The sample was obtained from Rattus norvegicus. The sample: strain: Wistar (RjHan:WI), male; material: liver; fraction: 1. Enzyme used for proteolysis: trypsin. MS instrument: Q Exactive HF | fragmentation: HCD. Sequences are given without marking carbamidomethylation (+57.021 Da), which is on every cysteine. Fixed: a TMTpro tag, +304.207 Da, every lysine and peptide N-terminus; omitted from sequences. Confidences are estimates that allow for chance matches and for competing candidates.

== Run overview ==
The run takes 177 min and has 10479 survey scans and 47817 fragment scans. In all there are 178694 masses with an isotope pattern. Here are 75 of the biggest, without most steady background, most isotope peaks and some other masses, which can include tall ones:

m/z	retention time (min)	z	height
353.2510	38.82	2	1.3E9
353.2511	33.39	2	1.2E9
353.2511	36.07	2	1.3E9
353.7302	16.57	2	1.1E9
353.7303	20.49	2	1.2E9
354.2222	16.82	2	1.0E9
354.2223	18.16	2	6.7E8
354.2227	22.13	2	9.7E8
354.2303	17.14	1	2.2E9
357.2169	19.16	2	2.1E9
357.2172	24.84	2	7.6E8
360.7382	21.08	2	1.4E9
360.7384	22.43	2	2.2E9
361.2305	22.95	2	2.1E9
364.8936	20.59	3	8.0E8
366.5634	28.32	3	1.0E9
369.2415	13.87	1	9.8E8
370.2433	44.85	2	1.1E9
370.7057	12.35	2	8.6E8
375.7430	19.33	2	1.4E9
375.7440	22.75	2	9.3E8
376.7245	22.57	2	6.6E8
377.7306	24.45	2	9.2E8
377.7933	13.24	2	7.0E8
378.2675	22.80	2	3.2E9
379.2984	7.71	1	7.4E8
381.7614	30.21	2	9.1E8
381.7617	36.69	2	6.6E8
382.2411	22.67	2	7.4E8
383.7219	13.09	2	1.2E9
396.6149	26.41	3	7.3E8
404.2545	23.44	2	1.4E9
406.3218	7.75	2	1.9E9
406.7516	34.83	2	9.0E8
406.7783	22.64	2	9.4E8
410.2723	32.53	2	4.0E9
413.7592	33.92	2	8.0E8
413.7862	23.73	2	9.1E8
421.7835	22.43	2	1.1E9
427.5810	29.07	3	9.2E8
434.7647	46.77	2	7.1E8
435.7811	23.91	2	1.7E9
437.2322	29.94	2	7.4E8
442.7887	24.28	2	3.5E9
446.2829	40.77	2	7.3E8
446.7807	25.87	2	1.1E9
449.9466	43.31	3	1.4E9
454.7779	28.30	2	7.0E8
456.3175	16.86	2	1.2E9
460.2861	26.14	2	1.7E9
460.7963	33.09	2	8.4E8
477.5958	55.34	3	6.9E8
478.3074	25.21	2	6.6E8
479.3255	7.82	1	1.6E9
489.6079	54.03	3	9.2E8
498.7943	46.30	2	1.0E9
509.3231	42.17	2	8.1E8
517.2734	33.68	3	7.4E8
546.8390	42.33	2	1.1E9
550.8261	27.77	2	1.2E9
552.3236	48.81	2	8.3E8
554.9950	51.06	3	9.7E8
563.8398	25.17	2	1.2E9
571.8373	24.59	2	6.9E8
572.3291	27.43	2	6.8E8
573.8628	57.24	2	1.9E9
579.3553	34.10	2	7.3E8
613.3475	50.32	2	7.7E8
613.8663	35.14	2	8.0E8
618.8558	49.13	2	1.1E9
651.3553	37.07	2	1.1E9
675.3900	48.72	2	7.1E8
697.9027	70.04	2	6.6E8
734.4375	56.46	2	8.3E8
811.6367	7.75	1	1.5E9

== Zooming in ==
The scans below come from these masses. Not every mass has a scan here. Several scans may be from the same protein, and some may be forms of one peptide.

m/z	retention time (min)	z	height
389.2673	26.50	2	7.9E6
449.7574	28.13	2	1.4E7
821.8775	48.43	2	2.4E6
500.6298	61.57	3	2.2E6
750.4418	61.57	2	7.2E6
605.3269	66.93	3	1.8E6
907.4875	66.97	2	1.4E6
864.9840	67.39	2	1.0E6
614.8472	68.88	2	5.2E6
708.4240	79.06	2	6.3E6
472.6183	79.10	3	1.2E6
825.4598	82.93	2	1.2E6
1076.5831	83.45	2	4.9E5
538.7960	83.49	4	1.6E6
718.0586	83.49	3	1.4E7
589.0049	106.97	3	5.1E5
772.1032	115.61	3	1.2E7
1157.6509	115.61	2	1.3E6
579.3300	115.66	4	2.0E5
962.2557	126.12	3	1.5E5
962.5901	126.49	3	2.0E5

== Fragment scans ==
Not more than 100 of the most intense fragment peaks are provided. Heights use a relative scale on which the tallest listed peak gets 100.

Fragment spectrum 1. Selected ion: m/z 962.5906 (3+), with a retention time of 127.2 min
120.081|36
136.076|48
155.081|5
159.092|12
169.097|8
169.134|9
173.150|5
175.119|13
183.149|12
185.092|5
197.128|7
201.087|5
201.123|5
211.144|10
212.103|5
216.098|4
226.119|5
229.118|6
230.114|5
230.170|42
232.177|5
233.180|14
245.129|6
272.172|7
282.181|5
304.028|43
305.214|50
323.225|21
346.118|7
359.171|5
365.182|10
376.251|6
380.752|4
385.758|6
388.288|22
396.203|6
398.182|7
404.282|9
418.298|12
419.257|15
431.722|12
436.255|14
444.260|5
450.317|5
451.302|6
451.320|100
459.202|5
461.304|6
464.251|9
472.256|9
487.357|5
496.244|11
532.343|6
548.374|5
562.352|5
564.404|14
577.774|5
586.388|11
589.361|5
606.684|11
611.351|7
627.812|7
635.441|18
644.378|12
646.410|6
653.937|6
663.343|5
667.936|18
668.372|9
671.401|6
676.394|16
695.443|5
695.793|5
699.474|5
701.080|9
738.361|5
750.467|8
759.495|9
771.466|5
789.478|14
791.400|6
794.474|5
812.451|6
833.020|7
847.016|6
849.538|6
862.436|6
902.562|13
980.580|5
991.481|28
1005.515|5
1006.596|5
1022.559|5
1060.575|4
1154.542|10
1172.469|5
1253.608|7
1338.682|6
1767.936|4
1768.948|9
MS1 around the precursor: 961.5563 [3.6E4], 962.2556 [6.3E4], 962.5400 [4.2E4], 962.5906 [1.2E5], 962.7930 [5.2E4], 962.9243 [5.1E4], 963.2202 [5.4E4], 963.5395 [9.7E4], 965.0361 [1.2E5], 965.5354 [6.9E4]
Proposed peptide: NLGSLLKPGGFLVMVDALK selected as M+1
Conf.: very high, 99%
Protein: Nicotinamide N-methyltransferase (Nnmt, A0ABK0M0V0)
Peak identities: 120.081 Imm-F, 212.103 int. PGG, 305.214 cleaved tag, 359.171 int. PGGF, 419.257 b1+, 451.320 y1+, 472.256 int. PGGFL, 532.343 b2+, 564.404 y2+, 589.361 b3+, 635.441 y3+, 667.936 b7++, 676.394 b4+, 750.467 y4+, 771.466 b5-H2O+, 789.478 b5+, 847.016 b11++, 849.538 y5+, 902.562 b6+, 980.580 y6+

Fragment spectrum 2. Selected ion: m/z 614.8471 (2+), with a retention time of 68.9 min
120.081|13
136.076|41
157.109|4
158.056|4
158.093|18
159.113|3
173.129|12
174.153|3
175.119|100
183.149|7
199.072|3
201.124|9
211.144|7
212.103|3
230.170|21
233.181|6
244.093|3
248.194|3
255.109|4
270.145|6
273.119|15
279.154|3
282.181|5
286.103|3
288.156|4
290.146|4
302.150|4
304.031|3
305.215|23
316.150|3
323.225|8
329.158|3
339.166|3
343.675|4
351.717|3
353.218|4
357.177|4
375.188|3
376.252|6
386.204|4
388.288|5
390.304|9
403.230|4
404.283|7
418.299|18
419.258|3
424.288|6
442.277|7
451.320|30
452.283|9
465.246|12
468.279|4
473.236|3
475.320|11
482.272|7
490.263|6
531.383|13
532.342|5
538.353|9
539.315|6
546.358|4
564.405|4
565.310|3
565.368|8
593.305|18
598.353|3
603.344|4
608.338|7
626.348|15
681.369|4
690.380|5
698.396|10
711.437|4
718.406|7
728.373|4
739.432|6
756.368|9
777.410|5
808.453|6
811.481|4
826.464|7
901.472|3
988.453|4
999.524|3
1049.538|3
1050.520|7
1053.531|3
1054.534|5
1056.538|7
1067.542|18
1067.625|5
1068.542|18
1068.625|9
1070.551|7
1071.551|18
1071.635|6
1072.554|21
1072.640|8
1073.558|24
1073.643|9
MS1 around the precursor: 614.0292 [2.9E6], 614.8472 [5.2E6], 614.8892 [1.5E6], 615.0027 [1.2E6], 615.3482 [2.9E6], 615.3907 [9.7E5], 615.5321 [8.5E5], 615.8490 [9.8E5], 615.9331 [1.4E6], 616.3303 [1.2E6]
Proposed peptide: FSSLSLDR
Conf.: very high, 99%
Protein: Nicotinamide N-methyltransferase (Nnmt, A0ABK0M0V0)
Peak identities: 120.081 Imm-F, 157.109 y1-H2O+, 158.093 y1-NH3+, 175.119 y1+, 270.145 int. SSL-H2O, 273.119 y2-NH3+, 288.156 int. SSL, 290.146 y2+, 305.215 cleaved tag, 316.150 int. SLD, 375.188 int. SSLS, 386.204 y3-NH3+, 403.230 y3+, 424.288 a1+, 452.283 b1+, 473.236 y4-NH3+, 490.263 y4+, 539.315 b2+, 598.353 a3+, 603.344 y5+, 608.338 b3-H2O+, 626.348 b3+, 690.380 y6+, 711.437 a4+, 739.432 b4+, 777.410 y7+, 808.453 b5-H2O+, 826.464 b5+

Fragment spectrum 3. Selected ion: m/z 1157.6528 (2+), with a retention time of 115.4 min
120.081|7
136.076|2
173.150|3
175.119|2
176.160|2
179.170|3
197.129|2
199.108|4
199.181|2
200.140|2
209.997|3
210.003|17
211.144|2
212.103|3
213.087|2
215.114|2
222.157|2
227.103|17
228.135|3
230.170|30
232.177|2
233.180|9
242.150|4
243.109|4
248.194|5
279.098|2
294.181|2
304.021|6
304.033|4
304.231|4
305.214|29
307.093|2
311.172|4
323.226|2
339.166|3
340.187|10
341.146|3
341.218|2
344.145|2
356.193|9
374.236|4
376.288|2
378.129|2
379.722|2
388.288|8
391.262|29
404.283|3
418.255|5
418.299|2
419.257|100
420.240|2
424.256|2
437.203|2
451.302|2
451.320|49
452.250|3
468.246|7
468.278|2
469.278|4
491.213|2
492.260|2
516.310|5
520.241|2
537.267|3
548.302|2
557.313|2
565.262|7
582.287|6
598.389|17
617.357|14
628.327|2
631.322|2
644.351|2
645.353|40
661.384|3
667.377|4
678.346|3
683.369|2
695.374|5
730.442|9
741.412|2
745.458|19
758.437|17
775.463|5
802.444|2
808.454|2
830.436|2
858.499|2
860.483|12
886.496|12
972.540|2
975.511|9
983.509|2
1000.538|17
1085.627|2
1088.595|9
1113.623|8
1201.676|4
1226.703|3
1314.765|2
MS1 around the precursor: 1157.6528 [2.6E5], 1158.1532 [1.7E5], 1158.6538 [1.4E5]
Proposed peptide: NPELQNLLLDDFFK
Conf.: very high, 99%
Protein: 6-phosphogluconate dehydrogenase, decarboxylating (Pgd, P85968)
Peak identities: 120.081 Imm-F, 199.108 int. PE-CO, 200.140 int. NL-CO, 215.114 int. QN-CO, 227.103 int. PE, 228.135 int. NL, 242.150 int. LQ, 243.109 int. QN, 305.214 cleaved tag, 340.187 int. PEL, 341.218 int. NLL, 344.145 int. LDD, 356.193 int. LQN, 378.129 int. DDF, 391.262 a1+, 419.257 b1+, 451.320 y1+, 468.246 int. PELQ, 469.278 int. LQNL, 491.213 int. LDDF, 516.310 b2+, 582.287 int. PELQN, 598.389 y2+, 617.357 a3+, 628.327 b3-NH3+, 645.353 b3+, 695.374 int. PELQNL, 730.442 a4+, 741.412 b4-NH3+, 745.458 y3+, 758.437 b4+, 858.499 a5+, 860.483 y4+, 886.496 b5+, 972.540 a6+, 975.511 y5+, 983.509 b6-NH3+, 1000.538 b6+, 1085.627 a7+, 1088.595 y6+, 1113.623 b7+, 1201.676 y7+, 1226.703 b8+, 1314.765 y8+

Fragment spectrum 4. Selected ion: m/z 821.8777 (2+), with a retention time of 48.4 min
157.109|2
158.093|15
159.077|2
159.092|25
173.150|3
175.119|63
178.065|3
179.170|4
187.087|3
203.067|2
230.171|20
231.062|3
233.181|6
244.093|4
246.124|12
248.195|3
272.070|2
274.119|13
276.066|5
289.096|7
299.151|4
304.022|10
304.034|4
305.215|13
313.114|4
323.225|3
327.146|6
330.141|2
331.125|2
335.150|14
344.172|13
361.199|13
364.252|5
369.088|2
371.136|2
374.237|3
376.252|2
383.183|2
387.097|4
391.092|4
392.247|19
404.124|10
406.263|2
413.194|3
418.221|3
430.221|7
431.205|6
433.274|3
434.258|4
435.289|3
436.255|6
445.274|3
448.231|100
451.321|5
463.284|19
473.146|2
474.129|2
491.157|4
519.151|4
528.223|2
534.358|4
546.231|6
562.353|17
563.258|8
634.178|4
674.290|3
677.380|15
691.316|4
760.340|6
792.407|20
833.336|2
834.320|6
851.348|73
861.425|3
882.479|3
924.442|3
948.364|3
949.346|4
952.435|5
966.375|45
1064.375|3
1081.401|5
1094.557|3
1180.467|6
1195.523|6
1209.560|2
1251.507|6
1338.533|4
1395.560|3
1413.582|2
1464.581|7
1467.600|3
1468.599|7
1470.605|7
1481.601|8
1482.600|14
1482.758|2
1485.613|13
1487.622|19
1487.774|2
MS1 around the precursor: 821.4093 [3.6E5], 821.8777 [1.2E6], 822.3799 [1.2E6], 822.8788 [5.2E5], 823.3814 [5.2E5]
Proposed peptide: SAVDDCQDSWR
Conf.: very high, 99%
Protein: 6-phosphogluconate dehydrogenase, decarboxylating (Pgd, P85968)
Peak identities: 157.109 y1-H2O+, 158.093 y1-NH3+, 159.092 Imm-W, 175.119 y1+, 203.067 int. DS, 231.062 int. DD, 244.093 int. QD, 246.124 int. SW-CO, 274.119 int. SW, 276.066 int. DC, 289.096 int. CQ, 305.215 cleaved tag, 313.114 int. QDS-H2O, 331.125 int. QDS, 344.172 y2-NH3+, 361.199 y2+, 364.252 a1+, 391.092 int. DDC, 392.247 b1+, 404.124 int. DCQ, 430.221 y3-H2O+, 431.205 y3-NH3+, 435.289 a2+, 445.274 b2-H2O+, 448.231 y3+, 463.284 b2+, 491.157 int. CQDS, 519.151 int. DDCQ, 534.358 a3+, 546.231 y4-NH3+, 562.353 b3+, 563.258 y4+, 674.290 y5-NH3+, 677.380 b4+, 691.316 y5+, 792.407 b5+, 833.336 y6-H2O+, 834.320 y6-NH3+, 851.348 y6+, 924.442 a6+, 948.364 y7-H2O+, 949.346 y7-NH3+, 952.435 b6+, 966.375 y7+, 1064.375 y8-NH3+, 1081.401 y8+, 1180.467 y9+, 1195.523 b8+, 1251.507 y10+

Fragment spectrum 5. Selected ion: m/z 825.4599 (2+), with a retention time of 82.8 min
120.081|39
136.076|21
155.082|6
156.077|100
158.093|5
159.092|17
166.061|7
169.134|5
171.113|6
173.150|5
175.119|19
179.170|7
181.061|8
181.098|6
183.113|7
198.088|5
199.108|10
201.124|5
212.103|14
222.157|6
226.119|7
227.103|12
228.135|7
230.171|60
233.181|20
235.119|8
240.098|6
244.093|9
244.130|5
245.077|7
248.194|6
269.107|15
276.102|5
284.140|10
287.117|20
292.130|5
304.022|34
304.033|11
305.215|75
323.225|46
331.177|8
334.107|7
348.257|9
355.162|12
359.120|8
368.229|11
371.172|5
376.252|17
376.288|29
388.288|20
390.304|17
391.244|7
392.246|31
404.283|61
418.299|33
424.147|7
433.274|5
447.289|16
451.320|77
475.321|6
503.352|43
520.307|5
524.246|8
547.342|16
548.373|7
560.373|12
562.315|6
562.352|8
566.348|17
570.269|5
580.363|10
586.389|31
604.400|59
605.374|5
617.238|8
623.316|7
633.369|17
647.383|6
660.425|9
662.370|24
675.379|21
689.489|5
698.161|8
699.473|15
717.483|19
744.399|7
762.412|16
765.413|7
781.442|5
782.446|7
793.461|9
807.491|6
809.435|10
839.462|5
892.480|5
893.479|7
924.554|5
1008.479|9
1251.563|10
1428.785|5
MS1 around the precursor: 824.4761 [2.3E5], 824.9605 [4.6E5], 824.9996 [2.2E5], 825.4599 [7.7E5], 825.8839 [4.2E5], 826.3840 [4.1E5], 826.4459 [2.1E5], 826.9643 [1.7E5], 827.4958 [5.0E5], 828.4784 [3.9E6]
Proposed peptide: unidentified

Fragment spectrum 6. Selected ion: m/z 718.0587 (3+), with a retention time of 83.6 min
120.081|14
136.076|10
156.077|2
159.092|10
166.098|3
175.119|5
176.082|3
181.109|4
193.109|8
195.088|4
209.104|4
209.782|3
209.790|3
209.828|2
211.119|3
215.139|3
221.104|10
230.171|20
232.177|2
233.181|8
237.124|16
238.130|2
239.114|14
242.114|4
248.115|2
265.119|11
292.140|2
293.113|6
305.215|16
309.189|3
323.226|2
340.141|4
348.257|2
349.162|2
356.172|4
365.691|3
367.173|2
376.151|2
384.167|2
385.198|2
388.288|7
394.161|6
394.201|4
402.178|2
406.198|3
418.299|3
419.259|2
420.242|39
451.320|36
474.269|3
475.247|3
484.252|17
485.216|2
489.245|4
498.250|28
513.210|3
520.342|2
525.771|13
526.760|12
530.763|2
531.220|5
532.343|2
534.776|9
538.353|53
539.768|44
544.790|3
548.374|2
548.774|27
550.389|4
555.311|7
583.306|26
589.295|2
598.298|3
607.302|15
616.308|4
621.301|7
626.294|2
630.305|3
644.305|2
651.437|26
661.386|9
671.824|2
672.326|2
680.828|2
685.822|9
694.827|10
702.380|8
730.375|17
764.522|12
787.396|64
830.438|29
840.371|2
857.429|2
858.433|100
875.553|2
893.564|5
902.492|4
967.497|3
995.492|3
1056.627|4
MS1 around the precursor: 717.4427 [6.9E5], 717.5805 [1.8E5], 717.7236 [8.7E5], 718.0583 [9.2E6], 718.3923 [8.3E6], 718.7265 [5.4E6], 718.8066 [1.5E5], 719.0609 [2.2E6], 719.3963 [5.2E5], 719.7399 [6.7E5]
Proposed peptide: DYFGAHTYELLSK
Conf.: very high, 99%
Protein: 6-phosphogluconate dehydrogenase, decarboxylating (Pgd, P85968)
Peak identities: 120.081 Imm-F, 136.076 Imm-Y, 181.109 int. AH-CO, 209.104 int. AH, 211.119 int. HT-CO, 221.104 int. HT-H2O, 237.124 int. TY-CO, 239.114 int. HT, 265.119 int. TY, 293.113 int. YE, 305.215 cleaved tag, 367.173 int. GAHT, 376.151 int. TYE-H2O, 384.167 int. HTY-H2O, 394.161 int. TYE, 402.178 int. HTY, 406.198 int. YEL, 420.242 b1+, 451.320 y1+, 489.245 b6-H2O++, 498.250 b6++, 520.342 y2-H2O+, 531.220 int. HTYE, 538.353 y2+, 539.768 b7-H2O++, 548.774 b7++, 555.311 a2+, 583.306 b2+, 621.301 b8-H2O++, 630.305 b8++, 651.437 y3+, 685.822 b9-H2O++, 694.827 b9++, 702.380 a3+, 730.375 b3+, 764.522 y4+, 787.396 b4+, 830.438 a5+, 858.433 b5+, 875.553 y5-H2O+, 893.564 y5+, 967.497 a6+, 995.492 b6+, 1056.627 y6+

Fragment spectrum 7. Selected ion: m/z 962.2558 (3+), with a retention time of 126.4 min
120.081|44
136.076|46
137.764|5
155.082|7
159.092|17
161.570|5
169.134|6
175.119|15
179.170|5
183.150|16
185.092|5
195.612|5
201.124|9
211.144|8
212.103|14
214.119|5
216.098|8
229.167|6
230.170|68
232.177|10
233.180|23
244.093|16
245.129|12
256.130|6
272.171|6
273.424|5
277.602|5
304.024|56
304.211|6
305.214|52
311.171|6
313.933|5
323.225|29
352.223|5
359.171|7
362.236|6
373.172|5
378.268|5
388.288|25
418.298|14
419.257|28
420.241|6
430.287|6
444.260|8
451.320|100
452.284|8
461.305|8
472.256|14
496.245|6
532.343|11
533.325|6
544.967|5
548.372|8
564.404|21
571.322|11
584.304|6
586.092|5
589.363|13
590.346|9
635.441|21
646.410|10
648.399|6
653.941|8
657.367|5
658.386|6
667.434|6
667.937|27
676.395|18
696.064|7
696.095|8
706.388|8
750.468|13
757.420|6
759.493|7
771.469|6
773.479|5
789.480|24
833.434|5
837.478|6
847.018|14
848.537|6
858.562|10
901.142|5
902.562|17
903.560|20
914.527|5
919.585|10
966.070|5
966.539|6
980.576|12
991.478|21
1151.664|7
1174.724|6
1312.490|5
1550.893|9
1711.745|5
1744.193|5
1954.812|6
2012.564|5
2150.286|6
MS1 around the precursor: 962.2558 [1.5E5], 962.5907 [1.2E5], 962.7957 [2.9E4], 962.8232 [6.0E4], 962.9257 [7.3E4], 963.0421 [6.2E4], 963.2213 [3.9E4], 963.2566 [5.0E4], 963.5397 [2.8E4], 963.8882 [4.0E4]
Proposed peptide: NLGSLLKPGGFLVMVDALK
Conf.: very high, 99%
Protein: Nicotinamide N-methyltransferase (Nnmt, A0ABK0M0V0)
Peak identities: 120.081 Imm-F, 212.103 int. PGG, 305.214 cleaved tag, 359.171 int. PGGF, 419.257 b1+, 451.320 y1+, 472.256 int. PGGFL, 532.343 b2+, 564.404 y2+, 571.322 int. PGGFLV, 589.363 b3+, 635.441 y3+, 648.399 a4+, 658.386 b4-H2O+, 667.937 b7++, 676.395 b4+, 750.468 y4+, 771.469 b5-H2O+, 773.479 b10++, 789.480 b5+, 847.018 b11++, 902.562 b6+, 903.560 b12++, 980.576 y6+, 1174.724 y8-H2O+, 1550.893 y12+

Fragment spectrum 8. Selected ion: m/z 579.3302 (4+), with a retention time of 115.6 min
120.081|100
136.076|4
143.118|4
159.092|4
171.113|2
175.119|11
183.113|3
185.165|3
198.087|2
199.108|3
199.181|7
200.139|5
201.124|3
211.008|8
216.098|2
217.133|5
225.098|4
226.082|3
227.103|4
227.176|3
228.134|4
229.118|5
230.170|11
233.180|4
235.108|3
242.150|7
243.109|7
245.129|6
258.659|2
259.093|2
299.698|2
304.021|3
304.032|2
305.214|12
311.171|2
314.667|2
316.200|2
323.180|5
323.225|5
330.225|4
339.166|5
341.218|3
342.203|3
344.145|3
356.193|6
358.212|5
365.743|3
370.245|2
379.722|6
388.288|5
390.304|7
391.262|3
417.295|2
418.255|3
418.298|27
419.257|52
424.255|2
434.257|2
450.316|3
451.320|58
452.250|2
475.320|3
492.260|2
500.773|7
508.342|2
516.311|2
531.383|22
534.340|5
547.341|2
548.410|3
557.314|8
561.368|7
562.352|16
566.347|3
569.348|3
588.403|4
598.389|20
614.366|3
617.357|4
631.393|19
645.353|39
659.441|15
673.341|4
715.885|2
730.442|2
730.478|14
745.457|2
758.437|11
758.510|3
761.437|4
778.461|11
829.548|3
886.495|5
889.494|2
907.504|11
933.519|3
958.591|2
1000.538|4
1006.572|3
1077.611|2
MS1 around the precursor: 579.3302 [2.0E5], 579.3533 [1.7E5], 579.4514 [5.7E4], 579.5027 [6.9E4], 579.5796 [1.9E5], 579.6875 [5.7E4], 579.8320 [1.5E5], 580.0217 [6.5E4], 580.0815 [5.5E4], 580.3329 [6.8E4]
Same neutral mass as scan 3, in a different charge state and at about the same time. The peaks in common include scan 3's b2+, b3+, b4+, b5+, b6+, y1+, y2+ and y3+.
Proposed peptide: NPELQNLLLDDFFK
Conf.: very high, 99%
Protein: 6-phosphogluconate dehydrogenase, decarboxylating (Pgd, P85968)
Peak identities: 120.081 Imm-F, 199.108 int. PE-CO, 199.181 int. LL-CO, 200.139 int. NL-CO, 201.124 int. LD-CO, 227.103 int. PE, 227.176 int. LL, 228.134 int. NL, 229.118 int. LD, 242.150 int. LQ, 243.109 int. QN, 299.698 y2++, 305.214 cleaved tag, 341.218 int. NLL, 342.203 int. LLD, 344.145 int. LDD, 356.193 int. LQN, 391.262 a1+, 419.257 b1+, 451.320 y1+, 516.311 b2+, 598.389 y2+, 617.357 a3+, 645.353 b3+, 730.442 a4+, 745.457 y3+, 758.437 b4+, 886.495 b5+, 1000.538 b6+

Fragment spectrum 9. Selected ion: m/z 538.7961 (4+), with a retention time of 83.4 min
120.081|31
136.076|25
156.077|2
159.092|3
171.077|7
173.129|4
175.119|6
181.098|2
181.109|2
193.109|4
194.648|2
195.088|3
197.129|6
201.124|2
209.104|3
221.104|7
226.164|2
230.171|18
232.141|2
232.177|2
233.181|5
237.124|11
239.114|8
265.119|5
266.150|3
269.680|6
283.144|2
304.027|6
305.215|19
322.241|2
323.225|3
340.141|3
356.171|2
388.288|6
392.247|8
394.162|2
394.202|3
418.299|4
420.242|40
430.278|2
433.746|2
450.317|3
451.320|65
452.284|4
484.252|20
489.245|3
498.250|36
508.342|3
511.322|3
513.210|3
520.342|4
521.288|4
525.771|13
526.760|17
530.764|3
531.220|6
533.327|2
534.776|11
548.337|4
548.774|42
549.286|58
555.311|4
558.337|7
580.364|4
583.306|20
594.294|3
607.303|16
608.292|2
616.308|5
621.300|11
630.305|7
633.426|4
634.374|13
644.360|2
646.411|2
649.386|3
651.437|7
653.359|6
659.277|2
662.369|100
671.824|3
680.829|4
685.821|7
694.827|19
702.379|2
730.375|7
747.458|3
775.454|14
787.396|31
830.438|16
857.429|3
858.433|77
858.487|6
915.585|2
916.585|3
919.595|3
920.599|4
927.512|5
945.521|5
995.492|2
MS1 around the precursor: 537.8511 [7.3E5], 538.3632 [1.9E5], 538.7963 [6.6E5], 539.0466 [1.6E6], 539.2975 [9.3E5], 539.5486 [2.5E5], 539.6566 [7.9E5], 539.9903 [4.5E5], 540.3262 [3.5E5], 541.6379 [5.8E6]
The same neutral mass as scan 6, in a different charge state and at about the same time. The peaks in common include scan 6's b5+, b6+, b6++, b7++, b8++, b9++, y1+ and y3+.
Proposed peptide: DYFGAHTYELLSK
Conf.: very high, 99%
Protein: 6-phosphogluconate dehydrogenase, decarboxylating (Pgd, P85968)
Peak identities: 120.081 Imm-F, 136.076 Imm-Y, 173.129 int. LS-CO, 181.109 int. AH-CO, 201.124 int. LS, 209.104 int. AH, 221.104 int. HT-H2O, 226.164 y1++, 237.124 int. TY-CO, 239.114 int. HT, 265.119 int. TY, 269.680 y2++, 305.215 cleaved tag, 392.247 a1+, 394.162 int. TYE, 420.242 b1+, 451.320 y1+, 489.245 b6-H2O++, 498.250 b6++, 520.342 y2-H2O+, 531.220 int. HTYE, 548.774 b7++, 555.311 a2+, 583.306 b2+, 621.300 b8-H2O++, 630.305 b8++, 633.426 y3-H2O+, 651.437 y3+, 685.821 b9-H2O++, 694.827 b9++, 702.379 a3+, 730.375 b3+, 787.396 b4+, 830.438 a5+, 858.433 b5+, 995.492 b6+

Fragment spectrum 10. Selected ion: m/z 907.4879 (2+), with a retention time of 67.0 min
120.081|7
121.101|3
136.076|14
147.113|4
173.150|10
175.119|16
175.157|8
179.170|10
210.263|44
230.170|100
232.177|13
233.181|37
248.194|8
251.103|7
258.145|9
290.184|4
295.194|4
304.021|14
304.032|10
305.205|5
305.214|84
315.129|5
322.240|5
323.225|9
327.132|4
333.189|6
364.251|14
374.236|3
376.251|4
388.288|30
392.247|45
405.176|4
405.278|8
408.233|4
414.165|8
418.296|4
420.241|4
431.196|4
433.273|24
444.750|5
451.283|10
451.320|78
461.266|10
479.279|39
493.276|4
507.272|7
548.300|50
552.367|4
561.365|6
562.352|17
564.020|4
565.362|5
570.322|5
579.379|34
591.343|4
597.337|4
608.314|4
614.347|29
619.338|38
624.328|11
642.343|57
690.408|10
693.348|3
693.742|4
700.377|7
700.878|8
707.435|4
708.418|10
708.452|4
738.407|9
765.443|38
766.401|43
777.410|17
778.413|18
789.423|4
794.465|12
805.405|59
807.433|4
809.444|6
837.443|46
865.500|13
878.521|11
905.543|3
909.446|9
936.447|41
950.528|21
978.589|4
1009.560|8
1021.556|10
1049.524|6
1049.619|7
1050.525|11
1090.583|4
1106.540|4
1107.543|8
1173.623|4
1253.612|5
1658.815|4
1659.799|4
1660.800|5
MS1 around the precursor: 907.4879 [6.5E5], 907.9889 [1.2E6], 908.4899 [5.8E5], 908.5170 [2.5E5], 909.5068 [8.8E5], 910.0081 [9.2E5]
Proposed peptide: SSYYMIGEQK
Conf.: very high, 99%
Protein: Nicotinamide N-methyltransferase (Nnmt, A0ABK0M0V0)
Peak identities: 136.076 Imm-Y, 305.214 cleaved tag, 315.129 int. GEQ, 364.251 a1+, 392.247 b1+, 414.165 int. SYY, 431.196 int. MIGE, 451.283 a2+, 451.320 y1+, 461.266 b2-H2O+, 479.279 b2+, 561.365 y2-H2O+, 562.352 y2-NH3+, 579.379 y2+, 614.347 a3+, 624.328 b3-H2O+, 642.343 b3+, 690.408 y3-H2O+, 708.418 y3+, 765.443 y4+, 777.410 a4+, 805.405 b4+, 878.521 y5+, 936.447 b5+, 1009.560 y6+, 1049.524 b6+

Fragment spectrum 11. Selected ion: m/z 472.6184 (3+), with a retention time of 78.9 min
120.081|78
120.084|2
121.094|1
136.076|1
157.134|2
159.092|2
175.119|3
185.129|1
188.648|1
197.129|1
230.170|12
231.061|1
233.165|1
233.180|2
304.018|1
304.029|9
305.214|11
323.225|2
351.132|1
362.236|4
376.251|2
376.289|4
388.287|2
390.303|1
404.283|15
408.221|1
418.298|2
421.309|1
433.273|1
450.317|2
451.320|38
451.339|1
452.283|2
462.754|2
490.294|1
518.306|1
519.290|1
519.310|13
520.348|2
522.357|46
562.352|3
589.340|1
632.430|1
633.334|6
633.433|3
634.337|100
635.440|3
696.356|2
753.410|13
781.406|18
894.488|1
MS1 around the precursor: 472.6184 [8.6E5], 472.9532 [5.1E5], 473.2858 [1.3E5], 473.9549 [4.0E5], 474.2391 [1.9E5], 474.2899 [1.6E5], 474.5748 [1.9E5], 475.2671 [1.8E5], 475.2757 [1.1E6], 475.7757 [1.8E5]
Proposed peptide: VDDFLAK
Conf.: very high, 99%
Protein: 6-phosphogluconate dehydrogenase, decarboxylating (Pgd, P85968)
Peak identities: 120.081 Imm-F, 157.134 int. LA-CO, 185.129 int. LA, 231.061 int. DD, 305.214 cleaved tag, 376.289 a1+, 404.283 b1+, 451.320 y1+, 519.310 b2+, 522.357 y2+, 634.337 b3+, 635.440 y3+, 753.410 a4+, 781.406 b4+, 894.488 b5+

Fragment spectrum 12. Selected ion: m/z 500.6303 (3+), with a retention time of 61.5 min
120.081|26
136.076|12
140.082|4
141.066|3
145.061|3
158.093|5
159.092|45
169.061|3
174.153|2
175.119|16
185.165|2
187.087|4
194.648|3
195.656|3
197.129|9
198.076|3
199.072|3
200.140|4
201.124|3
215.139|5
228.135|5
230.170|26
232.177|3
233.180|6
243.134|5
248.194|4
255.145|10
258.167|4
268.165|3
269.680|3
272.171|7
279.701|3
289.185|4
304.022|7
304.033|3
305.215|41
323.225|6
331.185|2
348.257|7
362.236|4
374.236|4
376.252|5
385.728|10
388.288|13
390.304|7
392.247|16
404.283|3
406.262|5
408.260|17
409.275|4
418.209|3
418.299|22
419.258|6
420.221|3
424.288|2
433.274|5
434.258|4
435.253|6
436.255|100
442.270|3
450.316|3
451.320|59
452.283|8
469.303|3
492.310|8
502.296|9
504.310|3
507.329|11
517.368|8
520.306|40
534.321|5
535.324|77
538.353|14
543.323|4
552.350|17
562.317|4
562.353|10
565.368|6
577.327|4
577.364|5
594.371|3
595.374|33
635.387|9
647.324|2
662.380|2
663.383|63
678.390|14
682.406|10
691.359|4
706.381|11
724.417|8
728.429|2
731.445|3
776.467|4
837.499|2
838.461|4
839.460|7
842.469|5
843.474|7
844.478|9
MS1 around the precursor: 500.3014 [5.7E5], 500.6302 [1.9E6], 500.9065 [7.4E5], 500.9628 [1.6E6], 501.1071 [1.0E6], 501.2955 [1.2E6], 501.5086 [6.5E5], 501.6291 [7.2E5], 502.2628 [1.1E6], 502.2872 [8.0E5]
Proposed peptide: MVQLEGSK
Conf.: very high, 99%
Protein: 6-phosphogluconate dehydrogenase, decarboxylating (Pgd, P85968)
Peak identities: 269.680 y2++, 289.185 y3-H2O++, 305.215 cleaved tag, 408.260 a1+, 419.258 y5++, 436.255 b1+, 451.320 y1+, 507.329 a2+, 535.324 b2+, 538.353 y2+, 577.364 y3-H2O+, 595.374 y3+, 635.387 a3+, 663.383 b3+, 724.417 y4+, 776.467 b4+, 837.499 y5+

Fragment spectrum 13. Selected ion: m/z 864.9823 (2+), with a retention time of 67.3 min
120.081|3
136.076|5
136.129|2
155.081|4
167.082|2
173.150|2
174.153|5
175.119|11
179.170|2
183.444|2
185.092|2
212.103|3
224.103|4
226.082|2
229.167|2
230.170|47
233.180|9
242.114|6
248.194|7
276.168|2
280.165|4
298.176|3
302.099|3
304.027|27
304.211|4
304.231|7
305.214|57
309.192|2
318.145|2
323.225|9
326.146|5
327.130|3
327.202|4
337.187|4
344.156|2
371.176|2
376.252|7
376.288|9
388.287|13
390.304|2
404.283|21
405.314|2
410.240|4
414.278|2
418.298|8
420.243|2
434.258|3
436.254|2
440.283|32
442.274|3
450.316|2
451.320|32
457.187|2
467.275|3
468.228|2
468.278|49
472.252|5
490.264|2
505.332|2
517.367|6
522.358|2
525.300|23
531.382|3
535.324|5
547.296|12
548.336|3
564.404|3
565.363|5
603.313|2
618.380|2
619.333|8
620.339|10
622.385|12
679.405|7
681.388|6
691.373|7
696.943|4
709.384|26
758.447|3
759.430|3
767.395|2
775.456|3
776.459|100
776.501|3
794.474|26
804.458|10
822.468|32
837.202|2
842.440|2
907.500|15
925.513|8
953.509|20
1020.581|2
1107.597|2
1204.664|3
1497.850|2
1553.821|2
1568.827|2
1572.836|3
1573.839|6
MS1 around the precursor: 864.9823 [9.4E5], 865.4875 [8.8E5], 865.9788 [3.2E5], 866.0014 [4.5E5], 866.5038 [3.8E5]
Proposed peptide: YGPSLMPGGNK
Conf.: very high, 99%
Protein: 6-phosphogluconate dehydrogenase, decarboxylating (Pgd, P85968)
Peak identities: 136.076 Imm-Y, 155.081 int. GP, 167.082 int. PS-H2O, 185.092 int. PS, 212.103 int. PGG, 224.103 int. GPS-H2O, 242.114 int. GPS, 280.165 int. PSL-H2O, 298.176 int. PSL, 305.214 cleaved tag, 326.146 int. PGGN, 440.283 a1+, 451.320 y1+, 468.278 b1+, 525.300 b2+, 548.336 y2-NH3+, 565.363 y2+, 622.385 y3+, 679.405 y4+, 681.388 a4+, 691.373 b4-H2O+, 709.384 b4+, 759.430 y5-NH3+, 776.459 y5+, 794.474 a5+, 804.458 b5-H2O+, 822.468 b5+, 907.500 y6+, 925.513 a6+, 953.509 b6+, 1020.581 y7+, 1204.664 y9+

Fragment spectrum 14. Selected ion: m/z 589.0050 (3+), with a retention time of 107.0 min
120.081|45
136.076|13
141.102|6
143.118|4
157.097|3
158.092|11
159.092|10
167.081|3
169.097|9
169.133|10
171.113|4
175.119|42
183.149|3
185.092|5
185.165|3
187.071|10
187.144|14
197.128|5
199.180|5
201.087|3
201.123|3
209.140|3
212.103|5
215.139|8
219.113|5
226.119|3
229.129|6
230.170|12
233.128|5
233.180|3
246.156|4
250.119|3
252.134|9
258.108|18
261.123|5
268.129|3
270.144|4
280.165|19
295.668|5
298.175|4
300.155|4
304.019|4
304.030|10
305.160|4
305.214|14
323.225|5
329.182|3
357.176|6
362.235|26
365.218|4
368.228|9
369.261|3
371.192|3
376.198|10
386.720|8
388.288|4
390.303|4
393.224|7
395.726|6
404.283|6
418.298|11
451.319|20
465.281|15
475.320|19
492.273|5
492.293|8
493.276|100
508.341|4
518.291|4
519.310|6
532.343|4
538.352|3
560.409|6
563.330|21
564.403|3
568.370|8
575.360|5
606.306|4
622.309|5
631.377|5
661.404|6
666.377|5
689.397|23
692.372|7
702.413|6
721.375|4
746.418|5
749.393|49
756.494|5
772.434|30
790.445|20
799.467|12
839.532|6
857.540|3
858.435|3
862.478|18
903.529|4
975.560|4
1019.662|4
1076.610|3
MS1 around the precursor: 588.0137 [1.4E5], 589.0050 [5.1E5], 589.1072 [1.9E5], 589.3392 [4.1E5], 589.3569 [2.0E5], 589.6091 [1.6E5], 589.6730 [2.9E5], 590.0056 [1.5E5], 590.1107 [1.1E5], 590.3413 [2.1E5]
Proposed peptide: GMPVTLIGEAVFAR
Conf.: very high, 99%
Protein: 6-phosphogluconate dehydrogenase, decarboxylating (Pgd, P85968)
Peak identities: 120.081 Imm-F, 143.118 int. IG-CO, 158.092 y1-NH3+, 169.133 int. PV-CO, 171.113 int. IG, 175.119 y1+, 187.071 int. GE, 187.144 int. TL-CO, 197.128 int. PV, 201.087 int. EA, 201.123 int. VT, 215.139 int. TL, 219.113 int. FA, 229.129 y2-NH3+, 246.156 y2+, 258.108 int. GEA, 280.165 int. PVT-H2O, 298.175 int. PVT, 300.155 int. IGE, 305.214 cleaved tag, 357.176 int. GEAV, 362.235 b1+, 371.192 int. IGEA, 376.198 y3-NH3+, 393.224 y3+, 465.281 a2+, 492.293 y4+, 493.276 b2+, 563.330 y5+, 661.404 a4+, 689.397 b4+, 692.372 y6+, 749.393 y7+, 772.434 b5-H2O+, 790.445 b5+, 862.478 y8+, 903.529 b6+, 975.560 y9+, 1076.610 y10+

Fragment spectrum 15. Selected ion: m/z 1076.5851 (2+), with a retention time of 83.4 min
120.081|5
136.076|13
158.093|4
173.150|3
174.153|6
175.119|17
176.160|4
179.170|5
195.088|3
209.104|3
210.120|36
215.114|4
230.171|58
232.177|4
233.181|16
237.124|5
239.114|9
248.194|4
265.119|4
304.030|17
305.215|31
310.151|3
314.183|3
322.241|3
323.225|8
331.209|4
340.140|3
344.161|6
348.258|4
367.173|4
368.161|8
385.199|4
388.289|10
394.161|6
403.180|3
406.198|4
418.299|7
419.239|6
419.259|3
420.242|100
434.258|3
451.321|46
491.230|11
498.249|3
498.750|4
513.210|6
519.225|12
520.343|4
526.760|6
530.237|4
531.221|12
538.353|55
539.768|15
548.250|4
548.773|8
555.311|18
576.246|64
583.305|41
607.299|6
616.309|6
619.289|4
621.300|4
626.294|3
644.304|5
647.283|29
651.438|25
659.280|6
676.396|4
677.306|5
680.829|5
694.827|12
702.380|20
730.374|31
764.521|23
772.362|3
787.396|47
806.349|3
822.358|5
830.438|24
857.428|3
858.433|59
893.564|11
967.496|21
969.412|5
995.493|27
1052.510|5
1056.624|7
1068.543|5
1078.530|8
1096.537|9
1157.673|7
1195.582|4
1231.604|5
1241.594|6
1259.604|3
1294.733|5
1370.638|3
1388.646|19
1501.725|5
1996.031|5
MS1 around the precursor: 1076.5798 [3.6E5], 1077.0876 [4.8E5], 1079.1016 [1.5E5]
Same neutral mass as scan 9, in a different charge state and at about the same time. Recurring here: that scan's b4+, b5+, b6+, b6++, b7++, b9++, y1+ and y3+.
Proposed peptide: DYFGAHTYELLSK
Conf.: very high, 99%
Protein: 6-phosphogluconate dehydrogenase, decarboxylating (Pgd, P85968)
Peak identities: 120.081 Imm-F, 136.076 Imm-Y, 209.104 int. AH, 237.124 int. TY-CO, 239.114 int. HT, 265.119 int. TY, 305.215 cleaved tag, 310.151 int. AHT, 367.173 int. GAHT, 368.161 int. YFG, 394.161 int. TYE, 406.198 int. YEL, 420.242 b1+, 451.321 y1+, 498.249 b6++, 498.750 b6++ isotope, 520.343 y2-H2O+, 531.221 int. HTYE, 538.353 y2+, 539.768 b7-H2O++, 548.773 b7++, 555.311 a2+, 583.305 b2+, 621.300 b8-H2O++, 651.438 y3+, 694.827 b9++, 702.380 a3+, 730.374 b3+, 764.521 y4+, 787.396 b4+, 830.438 a5+, 858.433 b5+, 893.564 y5+, 967.496 a6+, 995.493 b6+, 1056.624 y6+, 1068.543 a7+, 1078.530 b7-H2O+, 1096.537 b7+, 1157.673 y7+, 1231.604 a8+, 1241.594 b8-H2O+, 1259.604 b8+, 1294.733 y8+, 1370.638 b9-H2O+, 1388.646 b9+, 1501.725 b10+

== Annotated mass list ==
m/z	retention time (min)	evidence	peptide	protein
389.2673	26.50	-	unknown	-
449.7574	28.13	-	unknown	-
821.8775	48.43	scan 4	SAVDDCQDSWR	Pgd
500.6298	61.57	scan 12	MVQLEGSK	Pgd
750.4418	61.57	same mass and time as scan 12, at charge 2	MVQLEGSK	Pgd
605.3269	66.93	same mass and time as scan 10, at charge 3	SSYYMIGEQK	Nnmt
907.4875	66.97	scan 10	SSYYMIGEQK	Nnmt
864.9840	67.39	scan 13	YGPSLMPGGNK	Pgd
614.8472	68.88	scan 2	FSSLSLDR	Nnmt
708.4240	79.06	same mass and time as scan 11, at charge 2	VDDFLAK	Pgd
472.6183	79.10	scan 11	VDDFLAK	Pgd
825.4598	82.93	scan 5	unknown	-
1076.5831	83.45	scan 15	DYFGAHTYELLSK	Pgd
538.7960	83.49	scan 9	DYFGAHTYELLSK	Pgd
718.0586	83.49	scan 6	DYFGAHTYELLSK	Pgd
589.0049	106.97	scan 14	GMPVTLIGEAVFAR	Pgd
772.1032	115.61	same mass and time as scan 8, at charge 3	NPELQNLLLDDFFK	Pgd
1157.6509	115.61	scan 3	NPELQNLLLDDFFK	Pgd
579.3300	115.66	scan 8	NPELQNLLLDDFFK	Pgd
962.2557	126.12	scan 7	NLGSLLKPGGFLVMVDALK	Nnmt
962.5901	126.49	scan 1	NLGSLLKPGGFLVMVDALK selected as M+1	Nnmt

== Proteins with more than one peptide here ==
- Scans 1, 2, 7 and 10: 3 peptides of Nicotinamide N-methyltransferase (Nnmt, A0ABK0M0V0). These scans cover residues 182-218 of its 289 residues.
- Scans 3, 4, 6, 8, 9, 11, 12, 13, 14 and 15: 7 peptides of 6-phosphogluconate dehydrogenase, decarboxylating (Pgd, P85968). These scans cover residues 39-45, 137-147, 275-288, 309-316, 383-407 and 448-460 of its 483 residues.